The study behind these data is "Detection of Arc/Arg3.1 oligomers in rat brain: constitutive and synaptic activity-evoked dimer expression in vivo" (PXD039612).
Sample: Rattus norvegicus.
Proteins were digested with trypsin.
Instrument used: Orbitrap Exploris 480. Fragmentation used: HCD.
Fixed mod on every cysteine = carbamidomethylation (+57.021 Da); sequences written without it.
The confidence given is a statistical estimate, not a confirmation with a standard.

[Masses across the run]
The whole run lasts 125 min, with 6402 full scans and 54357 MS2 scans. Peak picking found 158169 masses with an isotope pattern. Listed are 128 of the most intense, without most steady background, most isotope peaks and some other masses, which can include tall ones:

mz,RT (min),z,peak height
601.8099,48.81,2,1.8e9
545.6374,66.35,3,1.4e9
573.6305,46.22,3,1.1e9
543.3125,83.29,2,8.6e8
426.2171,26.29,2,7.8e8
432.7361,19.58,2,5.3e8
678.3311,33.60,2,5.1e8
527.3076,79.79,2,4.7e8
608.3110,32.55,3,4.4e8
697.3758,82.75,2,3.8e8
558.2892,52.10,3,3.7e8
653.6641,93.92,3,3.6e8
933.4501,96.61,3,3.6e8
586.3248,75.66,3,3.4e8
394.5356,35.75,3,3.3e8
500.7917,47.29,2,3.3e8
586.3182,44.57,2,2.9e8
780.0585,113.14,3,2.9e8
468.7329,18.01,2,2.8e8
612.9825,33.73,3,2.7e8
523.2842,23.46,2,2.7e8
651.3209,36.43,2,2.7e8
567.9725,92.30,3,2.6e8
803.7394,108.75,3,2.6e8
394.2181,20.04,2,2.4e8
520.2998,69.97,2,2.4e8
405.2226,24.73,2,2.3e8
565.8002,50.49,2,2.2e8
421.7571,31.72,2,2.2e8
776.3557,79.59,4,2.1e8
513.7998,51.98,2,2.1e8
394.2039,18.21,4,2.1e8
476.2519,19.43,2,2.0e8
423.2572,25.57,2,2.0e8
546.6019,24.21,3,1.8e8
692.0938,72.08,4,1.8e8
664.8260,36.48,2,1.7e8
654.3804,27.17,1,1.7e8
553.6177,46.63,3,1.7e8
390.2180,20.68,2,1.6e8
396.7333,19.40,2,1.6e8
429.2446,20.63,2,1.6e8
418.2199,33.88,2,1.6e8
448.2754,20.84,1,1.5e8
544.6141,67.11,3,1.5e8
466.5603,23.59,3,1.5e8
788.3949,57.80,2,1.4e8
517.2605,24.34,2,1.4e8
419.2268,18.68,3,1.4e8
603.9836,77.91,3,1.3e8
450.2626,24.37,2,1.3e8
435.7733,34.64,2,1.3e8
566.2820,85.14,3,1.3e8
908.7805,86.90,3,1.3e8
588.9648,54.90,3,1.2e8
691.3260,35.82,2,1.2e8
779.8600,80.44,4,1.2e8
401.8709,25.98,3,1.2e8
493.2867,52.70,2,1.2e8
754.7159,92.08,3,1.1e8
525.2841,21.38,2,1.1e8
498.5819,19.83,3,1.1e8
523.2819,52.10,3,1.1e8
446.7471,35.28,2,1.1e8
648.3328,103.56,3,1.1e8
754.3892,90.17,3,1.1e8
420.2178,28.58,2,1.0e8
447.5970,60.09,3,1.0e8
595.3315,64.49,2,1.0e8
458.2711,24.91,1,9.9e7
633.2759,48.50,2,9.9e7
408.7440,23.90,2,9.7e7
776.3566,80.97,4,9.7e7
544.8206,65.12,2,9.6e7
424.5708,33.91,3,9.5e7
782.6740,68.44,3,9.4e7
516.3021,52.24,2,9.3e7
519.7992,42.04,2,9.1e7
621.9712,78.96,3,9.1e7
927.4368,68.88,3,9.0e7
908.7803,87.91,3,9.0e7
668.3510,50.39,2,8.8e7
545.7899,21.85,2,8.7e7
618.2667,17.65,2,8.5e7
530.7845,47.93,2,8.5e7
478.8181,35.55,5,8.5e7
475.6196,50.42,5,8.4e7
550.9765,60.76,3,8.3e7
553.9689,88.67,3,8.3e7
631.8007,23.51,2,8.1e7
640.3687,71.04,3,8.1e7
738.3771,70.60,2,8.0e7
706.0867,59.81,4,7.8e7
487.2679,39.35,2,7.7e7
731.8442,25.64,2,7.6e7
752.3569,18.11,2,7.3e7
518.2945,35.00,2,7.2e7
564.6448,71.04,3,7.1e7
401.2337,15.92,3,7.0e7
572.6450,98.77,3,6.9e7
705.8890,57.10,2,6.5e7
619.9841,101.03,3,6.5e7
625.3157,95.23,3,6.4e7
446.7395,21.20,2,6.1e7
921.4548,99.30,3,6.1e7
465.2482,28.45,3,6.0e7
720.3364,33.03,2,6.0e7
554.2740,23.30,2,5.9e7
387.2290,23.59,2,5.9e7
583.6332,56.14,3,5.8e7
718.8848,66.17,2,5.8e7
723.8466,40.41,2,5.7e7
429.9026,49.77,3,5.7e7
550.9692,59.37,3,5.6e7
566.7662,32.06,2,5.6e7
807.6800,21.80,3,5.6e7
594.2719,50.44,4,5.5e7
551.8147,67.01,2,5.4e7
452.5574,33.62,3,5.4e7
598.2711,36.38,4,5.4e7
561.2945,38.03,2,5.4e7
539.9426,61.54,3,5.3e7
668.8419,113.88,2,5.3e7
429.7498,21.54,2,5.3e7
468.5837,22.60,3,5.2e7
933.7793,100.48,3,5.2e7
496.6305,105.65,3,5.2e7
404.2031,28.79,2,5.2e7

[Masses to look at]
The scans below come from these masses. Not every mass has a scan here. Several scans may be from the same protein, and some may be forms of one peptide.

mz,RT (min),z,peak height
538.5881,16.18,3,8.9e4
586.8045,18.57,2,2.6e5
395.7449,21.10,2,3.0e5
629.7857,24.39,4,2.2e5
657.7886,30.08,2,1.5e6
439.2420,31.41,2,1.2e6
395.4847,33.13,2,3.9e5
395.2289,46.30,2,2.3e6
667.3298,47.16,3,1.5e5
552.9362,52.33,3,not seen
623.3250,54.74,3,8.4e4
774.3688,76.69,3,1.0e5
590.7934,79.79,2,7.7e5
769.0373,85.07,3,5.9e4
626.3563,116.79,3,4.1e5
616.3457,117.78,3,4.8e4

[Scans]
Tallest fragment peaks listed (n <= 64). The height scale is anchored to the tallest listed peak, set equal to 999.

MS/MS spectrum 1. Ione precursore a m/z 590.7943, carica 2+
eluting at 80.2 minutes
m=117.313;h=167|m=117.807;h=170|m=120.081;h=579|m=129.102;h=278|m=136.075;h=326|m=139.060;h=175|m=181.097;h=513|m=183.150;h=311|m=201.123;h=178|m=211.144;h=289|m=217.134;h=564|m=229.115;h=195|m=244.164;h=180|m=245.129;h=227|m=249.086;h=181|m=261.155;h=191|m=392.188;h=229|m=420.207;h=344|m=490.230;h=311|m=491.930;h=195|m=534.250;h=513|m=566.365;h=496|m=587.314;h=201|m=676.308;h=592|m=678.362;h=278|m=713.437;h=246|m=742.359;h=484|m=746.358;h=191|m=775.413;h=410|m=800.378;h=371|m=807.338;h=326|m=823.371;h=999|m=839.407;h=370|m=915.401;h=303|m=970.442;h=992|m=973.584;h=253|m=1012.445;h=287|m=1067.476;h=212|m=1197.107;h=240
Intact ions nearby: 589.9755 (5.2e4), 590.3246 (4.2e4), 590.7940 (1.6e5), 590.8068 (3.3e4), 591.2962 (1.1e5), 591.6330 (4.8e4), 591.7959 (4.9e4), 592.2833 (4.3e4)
Explained peaks: y2 = 261.155, y4 = 490.230, y5 = 676.308, y6 = 823.371, y7 = 970.442, y8(2+) = 534.250, b2 = 211.144, y1-H2O = 129.102, a2 = 183.150, imm. F = 120.081
Leading candidate: LPFFWNDNK - 99%
From: Carboxypeptidase M (Cpm, A6IGT0)

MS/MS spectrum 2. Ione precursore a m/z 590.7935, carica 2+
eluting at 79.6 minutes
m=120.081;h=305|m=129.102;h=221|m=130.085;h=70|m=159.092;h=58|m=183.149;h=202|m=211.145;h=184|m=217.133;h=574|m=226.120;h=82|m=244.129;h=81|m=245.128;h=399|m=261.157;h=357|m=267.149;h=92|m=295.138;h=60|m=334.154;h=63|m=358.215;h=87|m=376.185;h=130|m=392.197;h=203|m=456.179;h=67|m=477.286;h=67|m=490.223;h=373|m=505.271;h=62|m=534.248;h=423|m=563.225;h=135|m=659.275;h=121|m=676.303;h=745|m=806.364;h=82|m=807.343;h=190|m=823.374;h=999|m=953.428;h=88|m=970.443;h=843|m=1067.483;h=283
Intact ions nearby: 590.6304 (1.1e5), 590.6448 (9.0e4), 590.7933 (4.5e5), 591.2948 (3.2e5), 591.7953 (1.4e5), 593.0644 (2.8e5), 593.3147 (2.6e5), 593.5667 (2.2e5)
Same precursor as scan 1. Shared peaks include scan 1's b2, y2, y4, y5, y6, y7 and y8(2+).
Explained peaks: y2 = 261.157, y3 = 376.185, y4 = 490.223, y5 = 676.303, y6 = 823.374, y7 = 970.443, y8 = 1067.483, y8(2+) = 534.248, b2 = 211.145, b3 = 358.215, y1-H2O = 129.102, y1-NH3 = 130.085, y2-NH3 = 244.129, y5-NH3 = 659.275, y7-NH3 = 953.428, a2 = 183.149, internal-PF-CO = 217.133, internal-PF = 245.128, internal-FW = 334.154, internal-PFF = 392.197, internal-FWND = 563.225, internal-PFFWND = 807.343, imm. F = 120.081, imm. W = 159.092
Leading candidate: LPFFWNDNK - 99%
From: Carboxypeptidase M (Cpm, A6IGT0)

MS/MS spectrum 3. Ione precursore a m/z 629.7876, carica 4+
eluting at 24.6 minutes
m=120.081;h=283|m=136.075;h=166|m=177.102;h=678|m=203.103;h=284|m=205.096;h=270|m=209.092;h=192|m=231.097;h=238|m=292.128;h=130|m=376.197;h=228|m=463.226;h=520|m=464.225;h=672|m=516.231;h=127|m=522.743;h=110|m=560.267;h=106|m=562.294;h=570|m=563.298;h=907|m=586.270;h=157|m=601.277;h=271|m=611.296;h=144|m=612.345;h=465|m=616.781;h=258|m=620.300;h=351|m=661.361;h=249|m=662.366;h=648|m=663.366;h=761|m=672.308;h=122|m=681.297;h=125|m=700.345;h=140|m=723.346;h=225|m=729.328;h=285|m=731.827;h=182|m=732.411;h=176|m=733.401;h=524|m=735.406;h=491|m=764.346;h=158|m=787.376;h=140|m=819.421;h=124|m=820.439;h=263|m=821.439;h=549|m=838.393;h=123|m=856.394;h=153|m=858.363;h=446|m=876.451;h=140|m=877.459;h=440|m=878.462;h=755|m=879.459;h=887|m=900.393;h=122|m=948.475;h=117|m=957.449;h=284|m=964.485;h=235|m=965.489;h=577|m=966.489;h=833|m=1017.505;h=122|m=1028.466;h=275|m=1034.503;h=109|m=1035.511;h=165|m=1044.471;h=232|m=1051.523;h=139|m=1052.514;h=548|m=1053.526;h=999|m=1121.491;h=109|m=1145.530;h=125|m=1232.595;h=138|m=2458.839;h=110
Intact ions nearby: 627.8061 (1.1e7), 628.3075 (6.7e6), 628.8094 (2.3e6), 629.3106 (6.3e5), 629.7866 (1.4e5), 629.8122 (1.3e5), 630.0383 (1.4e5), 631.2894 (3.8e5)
Explained peaks: y5 = 601.277, y6 = 729.328, y7 = 858.363, y8 = 957.449, y9 = 1044.471, y9(2+) = 522.743, y10 = 1145.530, y11(2+) = 616.781, y12(2+) = 681.297, y13(2+) = 731.827, y16(2+) = 900.393, y21(3+) = 764.346, y5-H2O(2+) = 292.128, y12-H2O(2+) = 672.308, b2-NH3 = 209.092, b6-H2O = 586.270, b7-NH3 = 700.345, b8-NH3 = 787.376, imm. Y = 136.075
Leading candidate: QPPGSHLSSYTESTSVEQHDSSR - 99%
From: KIAA1671 homolog (Kiaa1671, A0A8I6AS67)

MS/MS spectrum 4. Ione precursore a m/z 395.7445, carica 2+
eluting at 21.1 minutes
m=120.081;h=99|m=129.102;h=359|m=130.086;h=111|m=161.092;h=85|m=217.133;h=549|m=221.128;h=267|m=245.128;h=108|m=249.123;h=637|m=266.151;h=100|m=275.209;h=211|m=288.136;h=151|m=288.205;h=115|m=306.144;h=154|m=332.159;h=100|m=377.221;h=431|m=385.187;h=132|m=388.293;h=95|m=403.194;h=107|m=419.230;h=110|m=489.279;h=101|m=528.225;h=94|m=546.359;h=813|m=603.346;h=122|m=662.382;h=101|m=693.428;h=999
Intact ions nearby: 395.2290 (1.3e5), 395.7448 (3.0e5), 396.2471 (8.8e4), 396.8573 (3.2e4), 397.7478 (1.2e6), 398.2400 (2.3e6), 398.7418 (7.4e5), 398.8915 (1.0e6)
Explained peaks: y2 = 275.209, y3 = 388.293, y5 = 546.359, y6 = 693.428, b2 = 245.128, b3 = 332.159, b4 = 403.194, y1-H2O = 129.102, y1-NH3 = 130.086, b4-H2O = 385.187, a2 = 217.133, internal-FSA-H2O = 288.136, internal-FSA = 306.144, internal-FSAL = 419.230, imm. F = 120.081
Leading candidate: PFSALKK - 98%
From: Carboxypeptidase M (Cpm, A6IGT0)

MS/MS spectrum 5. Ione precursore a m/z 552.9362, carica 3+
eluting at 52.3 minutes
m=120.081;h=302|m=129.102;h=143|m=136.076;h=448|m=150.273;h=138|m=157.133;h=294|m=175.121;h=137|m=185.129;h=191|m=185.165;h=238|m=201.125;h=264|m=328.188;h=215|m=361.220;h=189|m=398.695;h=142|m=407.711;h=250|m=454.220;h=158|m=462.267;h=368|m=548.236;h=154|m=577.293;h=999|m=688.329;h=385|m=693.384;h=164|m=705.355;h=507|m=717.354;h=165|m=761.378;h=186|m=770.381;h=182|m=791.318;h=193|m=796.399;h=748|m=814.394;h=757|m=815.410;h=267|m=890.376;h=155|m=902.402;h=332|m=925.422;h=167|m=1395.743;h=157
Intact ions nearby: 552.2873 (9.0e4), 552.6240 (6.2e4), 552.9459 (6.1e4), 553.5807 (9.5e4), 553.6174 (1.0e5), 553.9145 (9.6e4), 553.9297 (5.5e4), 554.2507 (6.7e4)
Explained peaks: none
Leading candidate: unknown

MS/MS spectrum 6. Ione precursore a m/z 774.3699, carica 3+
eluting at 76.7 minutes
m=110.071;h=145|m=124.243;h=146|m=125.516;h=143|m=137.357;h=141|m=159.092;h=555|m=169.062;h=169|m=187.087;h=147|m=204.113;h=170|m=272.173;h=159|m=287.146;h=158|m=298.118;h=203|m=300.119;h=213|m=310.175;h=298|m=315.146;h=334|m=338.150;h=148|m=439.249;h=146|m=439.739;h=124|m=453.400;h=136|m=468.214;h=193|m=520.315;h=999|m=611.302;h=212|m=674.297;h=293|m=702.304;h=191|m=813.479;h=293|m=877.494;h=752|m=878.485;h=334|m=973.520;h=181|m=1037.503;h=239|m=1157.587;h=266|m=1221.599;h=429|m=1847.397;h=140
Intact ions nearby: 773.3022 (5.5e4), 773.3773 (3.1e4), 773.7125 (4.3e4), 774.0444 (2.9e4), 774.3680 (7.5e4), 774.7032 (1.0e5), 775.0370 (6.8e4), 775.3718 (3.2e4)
Explained peaks: y2 = 310.175, y4 = 520.315, y7 = 877.494, y7(2+) = 439.249, y8 = 1037.503, y10 = 1221.599, y10(2+) = 611.302, b2 = 315.146, y8-CH4SO = 973.520, b2-NH3 = 298.118, a2 = 287.146, internal-PDS = 300.119, imm. W = 159.092
Leading candidate: WQPDSVSVSNPSCPM(ox)IPLYK - 90%
From: Carboxypeptidase M (Cpm, A6IGT0)

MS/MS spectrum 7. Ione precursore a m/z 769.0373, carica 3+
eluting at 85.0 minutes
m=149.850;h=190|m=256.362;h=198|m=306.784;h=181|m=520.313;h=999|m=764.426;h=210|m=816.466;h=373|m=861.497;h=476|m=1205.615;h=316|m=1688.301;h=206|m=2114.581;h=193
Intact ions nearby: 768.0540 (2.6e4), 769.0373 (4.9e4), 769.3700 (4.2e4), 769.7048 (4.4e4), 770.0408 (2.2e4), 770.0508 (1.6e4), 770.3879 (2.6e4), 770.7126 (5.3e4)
Relative to scan 6, the neutral mass is about 16.00 Da lighter. The peaks in common include that scan's y4. Shifted by that mass: that scan's y7 to 861.497, y10 to 1205.615.
Explained peaks: y4 = 520.313, y6 = 764.426, y7 = 861.497, y10 = 1205.615
Leading candidate: WQPDSVSVSNPSCPMIPLYK - 60%; something else - 40%
From: Carboxypeptidase M (Cpm, A6IGT0), if the peptide is right

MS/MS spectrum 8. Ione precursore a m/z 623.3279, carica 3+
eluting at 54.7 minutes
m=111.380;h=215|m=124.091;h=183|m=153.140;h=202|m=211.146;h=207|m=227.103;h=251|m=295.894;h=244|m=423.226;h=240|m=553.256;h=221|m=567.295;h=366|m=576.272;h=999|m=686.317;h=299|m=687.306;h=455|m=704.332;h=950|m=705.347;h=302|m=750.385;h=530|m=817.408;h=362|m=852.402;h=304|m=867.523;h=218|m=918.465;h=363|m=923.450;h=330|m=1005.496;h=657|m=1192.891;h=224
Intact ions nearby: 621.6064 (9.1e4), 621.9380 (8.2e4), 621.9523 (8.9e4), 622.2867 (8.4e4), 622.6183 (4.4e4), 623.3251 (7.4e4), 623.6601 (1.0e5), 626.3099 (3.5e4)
Explained peaks: y5 = 576.272, y6 = 704.332, y7 = 817.408, y8 = 918.465, y9 = 1005.496, b8 = 750.385, y6-H2O = 686.317, y6-NH3 = 687.306
Leading candidate: GHSLLGQGLSTLQSEQGR - 90%
From: Fibrinogen C domain containing 1 (Fibcd1, D4ADA1)

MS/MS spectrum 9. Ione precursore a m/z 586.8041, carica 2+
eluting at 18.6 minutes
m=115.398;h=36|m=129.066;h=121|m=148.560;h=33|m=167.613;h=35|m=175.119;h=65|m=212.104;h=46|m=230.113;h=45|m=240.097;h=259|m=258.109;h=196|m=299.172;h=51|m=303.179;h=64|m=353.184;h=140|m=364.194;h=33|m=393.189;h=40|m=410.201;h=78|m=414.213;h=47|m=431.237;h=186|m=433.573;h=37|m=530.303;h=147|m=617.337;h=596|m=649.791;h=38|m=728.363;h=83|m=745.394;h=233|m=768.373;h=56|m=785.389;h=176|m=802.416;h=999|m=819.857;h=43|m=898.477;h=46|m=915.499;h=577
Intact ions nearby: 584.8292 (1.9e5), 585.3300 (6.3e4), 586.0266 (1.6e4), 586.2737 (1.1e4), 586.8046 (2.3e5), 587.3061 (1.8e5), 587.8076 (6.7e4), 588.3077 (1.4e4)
Explained peaks: y1 = 175.119, y2 = 303.179, y3 = 431.237, y4 = 530.303, y5 = 617.337, y6 = 745.394, y7 = 802.416, y8 = 915.499, b2 = 258.109, y3-NH3 = 414.213, y6-NH3 = 728.363, y6-H2O(2+) = 364.194, y7-NH3 = 785.389, y8-NH3 = 898.477, b2-H2O = 240.097, b3-H2O = 353.184, b4-H2O = 410.201, a2 = 230.113, internal-QLG = 299.172
Leading candidate: EQLGQSVQQR - 99%
From: Similar to novel protein (Predicted) (RGD1564161_predicted, A6JZ06)

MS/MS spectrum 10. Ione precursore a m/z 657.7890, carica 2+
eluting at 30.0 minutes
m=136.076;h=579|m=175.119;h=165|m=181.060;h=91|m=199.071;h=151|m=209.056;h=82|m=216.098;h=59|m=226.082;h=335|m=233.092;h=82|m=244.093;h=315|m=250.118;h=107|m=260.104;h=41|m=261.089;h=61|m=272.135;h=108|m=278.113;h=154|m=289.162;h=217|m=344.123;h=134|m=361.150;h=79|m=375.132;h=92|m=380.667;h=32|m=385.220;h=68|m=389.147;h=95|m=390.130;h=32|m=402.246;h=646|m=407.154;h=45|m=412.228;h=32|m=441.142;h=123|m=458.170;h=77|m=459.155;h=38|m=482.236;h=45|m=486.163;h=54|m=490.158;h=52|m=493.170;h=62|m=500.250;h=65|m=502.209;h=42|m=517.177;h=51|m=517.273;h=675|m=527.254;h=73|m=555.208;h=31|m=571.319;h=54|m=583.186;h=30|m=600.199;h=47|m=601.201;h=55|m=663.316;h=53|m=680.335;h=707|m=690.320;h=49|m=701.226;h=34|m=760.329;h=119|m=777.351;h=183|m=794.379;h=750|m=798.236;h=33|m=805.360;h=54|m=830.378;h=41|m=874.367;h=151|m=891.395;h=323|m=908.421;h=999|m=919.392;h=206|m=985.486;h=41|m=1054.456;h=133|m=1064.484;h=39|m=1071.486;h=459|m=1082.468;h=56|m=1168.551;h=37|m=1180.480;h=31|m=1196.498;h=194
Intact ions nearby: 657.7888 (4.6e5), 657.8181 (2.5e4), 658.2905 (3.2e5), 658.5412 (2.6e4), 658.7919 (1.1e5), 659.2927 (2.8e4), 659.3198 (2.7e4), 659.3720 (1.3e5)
Explained peaks: y1 = 175.119, y2 = 289.162, y3 = 402.246, y4 = 517.273, y5 = 680.335, y6 = 794.379, y7 = 908.421, y8 = 1071.486, b2 = 244.093, b3 = 407.154, y2-NH3 = 272.135, y3-NH3 = 385.220, y4-NH3 = 500.250, y6-NH3 = 777.351, y7-NH3 = 891.395, y8-NH3 = 1054.456, b2-H2O = 226.082, b3-H2O = 389.147, b3-NH3 = 390.130, a2 = 216.098, internal-NY-CO = 250.118, internal-NY = 278.113, imm. Y = 136.076
Leading candidate: ENYNNYDLNR - 99%
From: Carboxypeptidase M (Cpm, A6IGT0)

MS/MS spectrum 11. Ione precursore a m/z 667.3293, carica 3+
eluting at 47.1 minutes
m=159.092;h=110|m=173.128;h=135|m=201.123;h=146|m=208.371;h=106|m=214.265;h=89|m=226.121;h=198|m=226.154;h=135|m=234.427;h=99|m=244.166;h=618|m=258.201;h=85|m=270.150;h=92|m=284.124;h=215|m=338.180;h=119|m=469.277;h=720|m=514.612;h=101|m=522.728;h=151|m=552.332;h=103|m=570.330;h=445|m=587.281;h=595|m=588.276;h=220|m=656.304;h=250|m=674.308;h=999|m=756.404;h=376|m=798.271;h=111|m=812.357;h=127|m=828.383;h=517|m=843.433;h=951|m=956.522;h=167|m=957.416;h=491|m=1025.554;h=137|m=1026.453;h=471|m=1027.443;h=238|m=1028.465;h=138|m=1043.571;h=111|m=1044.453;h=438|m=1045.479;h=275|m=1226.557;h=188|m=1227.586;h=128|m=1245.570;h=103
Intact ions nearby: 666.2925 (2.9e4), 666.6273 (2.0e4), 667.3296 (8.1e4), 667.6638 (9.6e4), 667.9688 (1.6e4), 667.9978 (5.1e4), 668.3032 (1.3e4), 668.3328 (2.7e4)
Explained peaks: y2 = 244.166, y4 = 469.277, y5 = 570.330, y6 = 756.404, y7 = 843.433, y8 = 956.522, y9 = 1043.571, b5 = 587.281, b6 = 674.308, b8 = 828.383, b9 = 957.416, b10 = 1044.453, b10(2+) = 522.728, y2-H2O = 226.154, y9-H2O = 1025.554, b6-H2O = 656.304, b10-H2O = 1026.453, b10-NH3 = 1027.443, b12-H2O = 1226.557, internal-SL-CO = 173.128, internal-SL = 201.123, internal-PGE = 284.124, imm. W = 159.092
Leading candidate: RSEVDSPGESLSWTPQPK - 99%
From: KIAA1671 homolog (Kiaa1671, A0A8I6AS67)

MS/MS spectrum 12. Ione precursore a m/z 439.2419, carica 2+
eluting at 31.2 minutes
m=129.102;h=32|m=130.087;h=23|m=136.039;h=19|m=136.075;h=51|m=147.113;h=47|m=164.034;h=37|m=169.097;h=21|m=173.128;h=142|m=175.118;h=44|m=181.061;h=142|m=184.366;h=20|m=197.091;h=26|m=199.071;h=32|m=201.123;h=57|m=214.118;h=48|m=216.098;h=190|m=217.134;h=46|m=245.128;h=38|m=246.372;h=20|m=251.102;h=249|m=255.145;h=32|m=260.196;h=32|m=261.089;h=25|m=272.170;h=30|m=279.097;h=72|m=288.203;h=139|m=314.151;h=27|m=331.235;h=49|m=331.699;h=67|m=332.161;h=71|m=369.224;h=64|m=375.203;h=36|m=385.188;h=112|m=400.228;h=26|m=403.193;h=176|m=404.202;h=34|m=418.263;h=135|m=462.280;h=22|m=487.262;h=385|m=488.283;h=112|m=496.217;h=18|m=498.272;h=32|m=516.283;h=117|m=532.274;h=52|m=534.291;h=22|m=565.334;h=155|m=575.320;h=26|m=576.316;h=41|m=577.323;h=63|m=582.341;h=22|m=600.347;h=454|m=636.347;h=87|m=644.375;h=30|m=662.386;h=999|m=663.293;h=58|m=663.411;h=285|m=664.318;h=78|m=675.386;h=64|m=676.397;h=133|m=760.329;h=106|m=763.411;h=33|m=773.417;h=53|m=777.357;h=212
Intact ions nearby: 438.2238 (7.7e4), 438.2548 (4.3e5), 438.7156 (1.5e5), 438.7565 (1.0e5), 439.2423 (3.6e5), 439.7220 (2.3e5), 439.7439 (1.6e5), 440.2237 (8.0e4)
Explained peaks: y1 = 147.113, y2 = 260.196, y3 = 331.235, y4 = 418.263, y5 = 565.334, y6 = 662.386, y6(2+) = 331.699, b2 = 216.098, y1-H2O = 129.102, y1-NH3 = 130.087, y4-NH3(2+) = 201.123, y6-H2O = 644.375, y7-NH3 = 773.417, b2-NH3 = 199.071, internal-PFS-H2O = 314.151, internal-PFS = 332.161, internal-PFSAL = 516.283
Leading candidate: SQPFSALK - 99%
From: Carboxypeptidase M (Cpm, A6IGT0)

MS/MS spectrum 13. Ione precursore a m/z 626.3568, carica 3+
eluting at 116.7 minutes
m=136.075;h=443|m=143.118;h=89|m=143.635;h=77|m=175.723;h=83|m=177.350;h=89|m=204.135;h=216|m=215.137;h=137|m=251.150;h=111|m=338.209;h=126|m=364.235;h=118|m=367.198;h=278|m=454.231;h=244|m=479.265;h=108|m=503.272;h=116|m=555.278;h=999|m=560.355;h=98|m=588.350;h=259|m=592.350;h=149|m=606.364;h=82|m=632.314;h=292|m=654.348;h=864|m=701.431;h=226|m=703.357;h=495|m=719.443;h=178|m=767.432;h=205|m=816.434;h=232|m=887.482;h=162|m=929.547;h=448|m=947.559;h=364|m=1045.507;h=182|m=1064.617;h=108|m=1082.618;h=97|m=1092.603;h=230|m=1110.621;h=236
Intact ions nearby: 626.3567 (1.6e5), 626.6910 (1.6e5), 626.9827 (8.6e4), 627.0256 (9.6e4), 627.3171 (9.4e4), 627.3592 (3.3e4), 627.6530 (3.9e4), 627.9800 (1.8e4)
Explained peaks: y2 = 204.135, y3 = 367.198, y4 = 454.231, y5 = 555.278, y6 = 654.348, y7 = 767.432, b5 = 606.364, b6 = 719.443, b8 = 947.559, b9 = 1110.621, b3-H2O = 338.209, b5-H2O = 588.350, b6-H2O = 701.431, b8-H2O = 929.547, b9-H2O = 1092.603, a2 = 215.137, internal-LH = 251.150, internal-LLH = 364.235, internal-HLID = 479.265, imm. Y = 136.075
Leading candidate: ELLLHLIDYLVTSYGK - 90%
From: Carboxypeptidase M (Cpm, A6IGT0)

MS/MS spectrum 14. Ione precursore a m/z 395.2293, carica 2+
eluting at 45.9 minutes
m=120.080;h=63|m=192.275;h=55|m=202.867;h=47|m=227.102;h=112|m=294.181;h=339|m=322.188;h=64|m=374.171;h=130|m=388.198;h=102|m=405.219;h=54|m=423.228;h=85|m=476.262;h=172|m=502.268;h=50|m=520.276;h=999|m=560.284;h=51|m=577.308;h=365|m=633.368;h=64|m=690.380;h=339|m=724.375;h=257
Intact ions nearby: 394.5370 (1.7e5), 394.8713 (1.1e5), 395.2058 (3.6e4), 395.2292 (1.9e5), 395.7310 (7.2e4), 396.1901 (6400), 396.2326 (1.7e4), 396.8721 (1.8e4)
Explained peaks: y2 = 294.181, y3 = 423.228, y4 = 520.276, y5 = 633.368, y6 = 690.380, y3-H2O = 405.219, y4-H2O = 502.268, internal-PE = 227.102, internal-PEF = 374.171, imm. F = 120.080
Leading candidate: VGIPEFK - 99%
From: Carboxypeptidase M (Cpm, A6IGT0)

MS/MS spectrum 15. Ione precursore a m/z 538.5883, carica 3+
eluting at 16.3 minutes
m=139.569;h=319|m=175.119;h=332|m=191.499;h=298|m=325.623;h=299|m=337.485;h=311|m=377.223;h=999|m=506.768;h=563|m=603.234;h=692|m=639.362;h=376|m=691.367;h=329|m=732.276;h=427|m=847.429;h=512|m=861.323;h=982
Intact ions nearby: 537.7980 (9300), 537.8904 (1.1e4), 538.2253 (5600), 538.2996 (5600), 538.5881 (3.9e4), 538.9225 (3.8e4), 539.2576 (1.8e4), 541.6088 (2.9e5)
Explained peaks: y1 = 175.119, y6(2+) = 377.223, b5 = 603.234, b6 = 732.276, b7 = 861.323, y5-NH3 = 639.362
Leading candidate: RDESDEEPPRVER - 90%
From: KIAA1671 homolog (Kiaa1671, A0A8I6AS67)

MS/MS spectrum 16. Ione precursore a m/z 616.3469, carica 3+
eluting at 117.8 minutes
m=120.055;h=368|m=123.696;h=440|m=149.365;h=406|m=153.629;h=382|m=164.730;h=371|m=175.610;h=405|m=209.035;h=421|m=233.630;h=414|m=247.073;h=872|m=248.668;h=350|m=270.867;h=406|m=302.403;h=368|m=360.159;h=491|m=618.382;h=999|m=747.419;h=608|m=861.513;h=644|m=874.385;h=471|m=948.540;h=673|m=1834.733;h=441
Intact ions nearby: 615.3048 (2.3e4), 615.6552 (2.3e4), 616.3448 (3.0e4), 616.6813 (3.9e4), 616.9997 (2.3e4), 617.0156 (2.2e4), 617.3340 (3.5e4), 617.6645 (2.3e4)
Explained peaks: y6 = 618.382, y9 = 861.513, y10 = 948.540, b2 = 247.073, b3 = 360.159
Leading candidate: DMLILVDVSGSVSGLTLK - 90%
From: Calcium voltage-gated channel auxiliary subunit alpha2delta 1 (Cacna2d1, A0A0G2K8L7)

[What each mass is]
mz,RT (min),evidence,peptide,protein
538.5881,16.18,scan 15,RDESDEEPPRVER,KIAA1671 homolog (A0A8I6AS67)
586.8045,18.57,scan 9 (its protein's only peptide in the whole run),EQLGQSVQQR,Similar to novel protein (Predicted) (A6JZ06) (rests on one peptide)
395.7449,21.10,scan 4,PFSALKK,Cpm
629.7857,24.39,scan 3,QPPGSHLSSYTESTSVEQHDSSR,KIAA1671 homolog (A0A8I6AS67)
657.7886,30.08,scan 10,ENYNNYDLNR,Cpm
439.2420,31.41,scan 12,SQPFSALK,Cpm
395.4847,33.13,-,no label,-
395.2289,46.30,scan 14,VGIPEFK,Cpm
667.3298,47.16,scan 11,RSEVDSPGESLSWTPQPK,KIAA1671 homolog (A0A8I6AS67)
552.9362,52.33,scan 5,no label,-
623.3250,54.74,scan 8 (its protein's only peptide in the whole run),GHSLLGQGLSTLQSEQGR,Fibcd1 (rests on one peptide)
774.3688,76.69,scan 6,WQPDSVSVSNPSCPM(ox)IPLYK,Cpm
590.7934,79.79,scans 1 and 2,LPFFWNDNK,Cpm
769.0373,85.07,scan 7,WQPDSVSVSNPSCPMIPLYK (uncertain),"Cpm, if the peptide is right"
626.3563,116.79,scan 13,ELLLHLIDYLVTSYGK,Cpm
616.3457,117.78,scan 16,DMLILVDVSGSVSGLTLK,Cacna2d1

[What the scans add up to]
- Scans 1, 2, 4, 6, 10, 12, 13 and 14: 7 peptides of Carboxypeptidase M (Cpm, A6IGT0). These scans cover residues 71-77, 91-106, 145-154, 293-301, 382-390 and 398-417 of its 443 residues. Scan 7 may belong here too.
- Scans 3, 11 and 15: 3 peptides of KIAA1671 homolog (Kiaa1671, A0A8I6AS67). These scans cover residues 152-174, 280-292 and 319-336 of its 386 residues.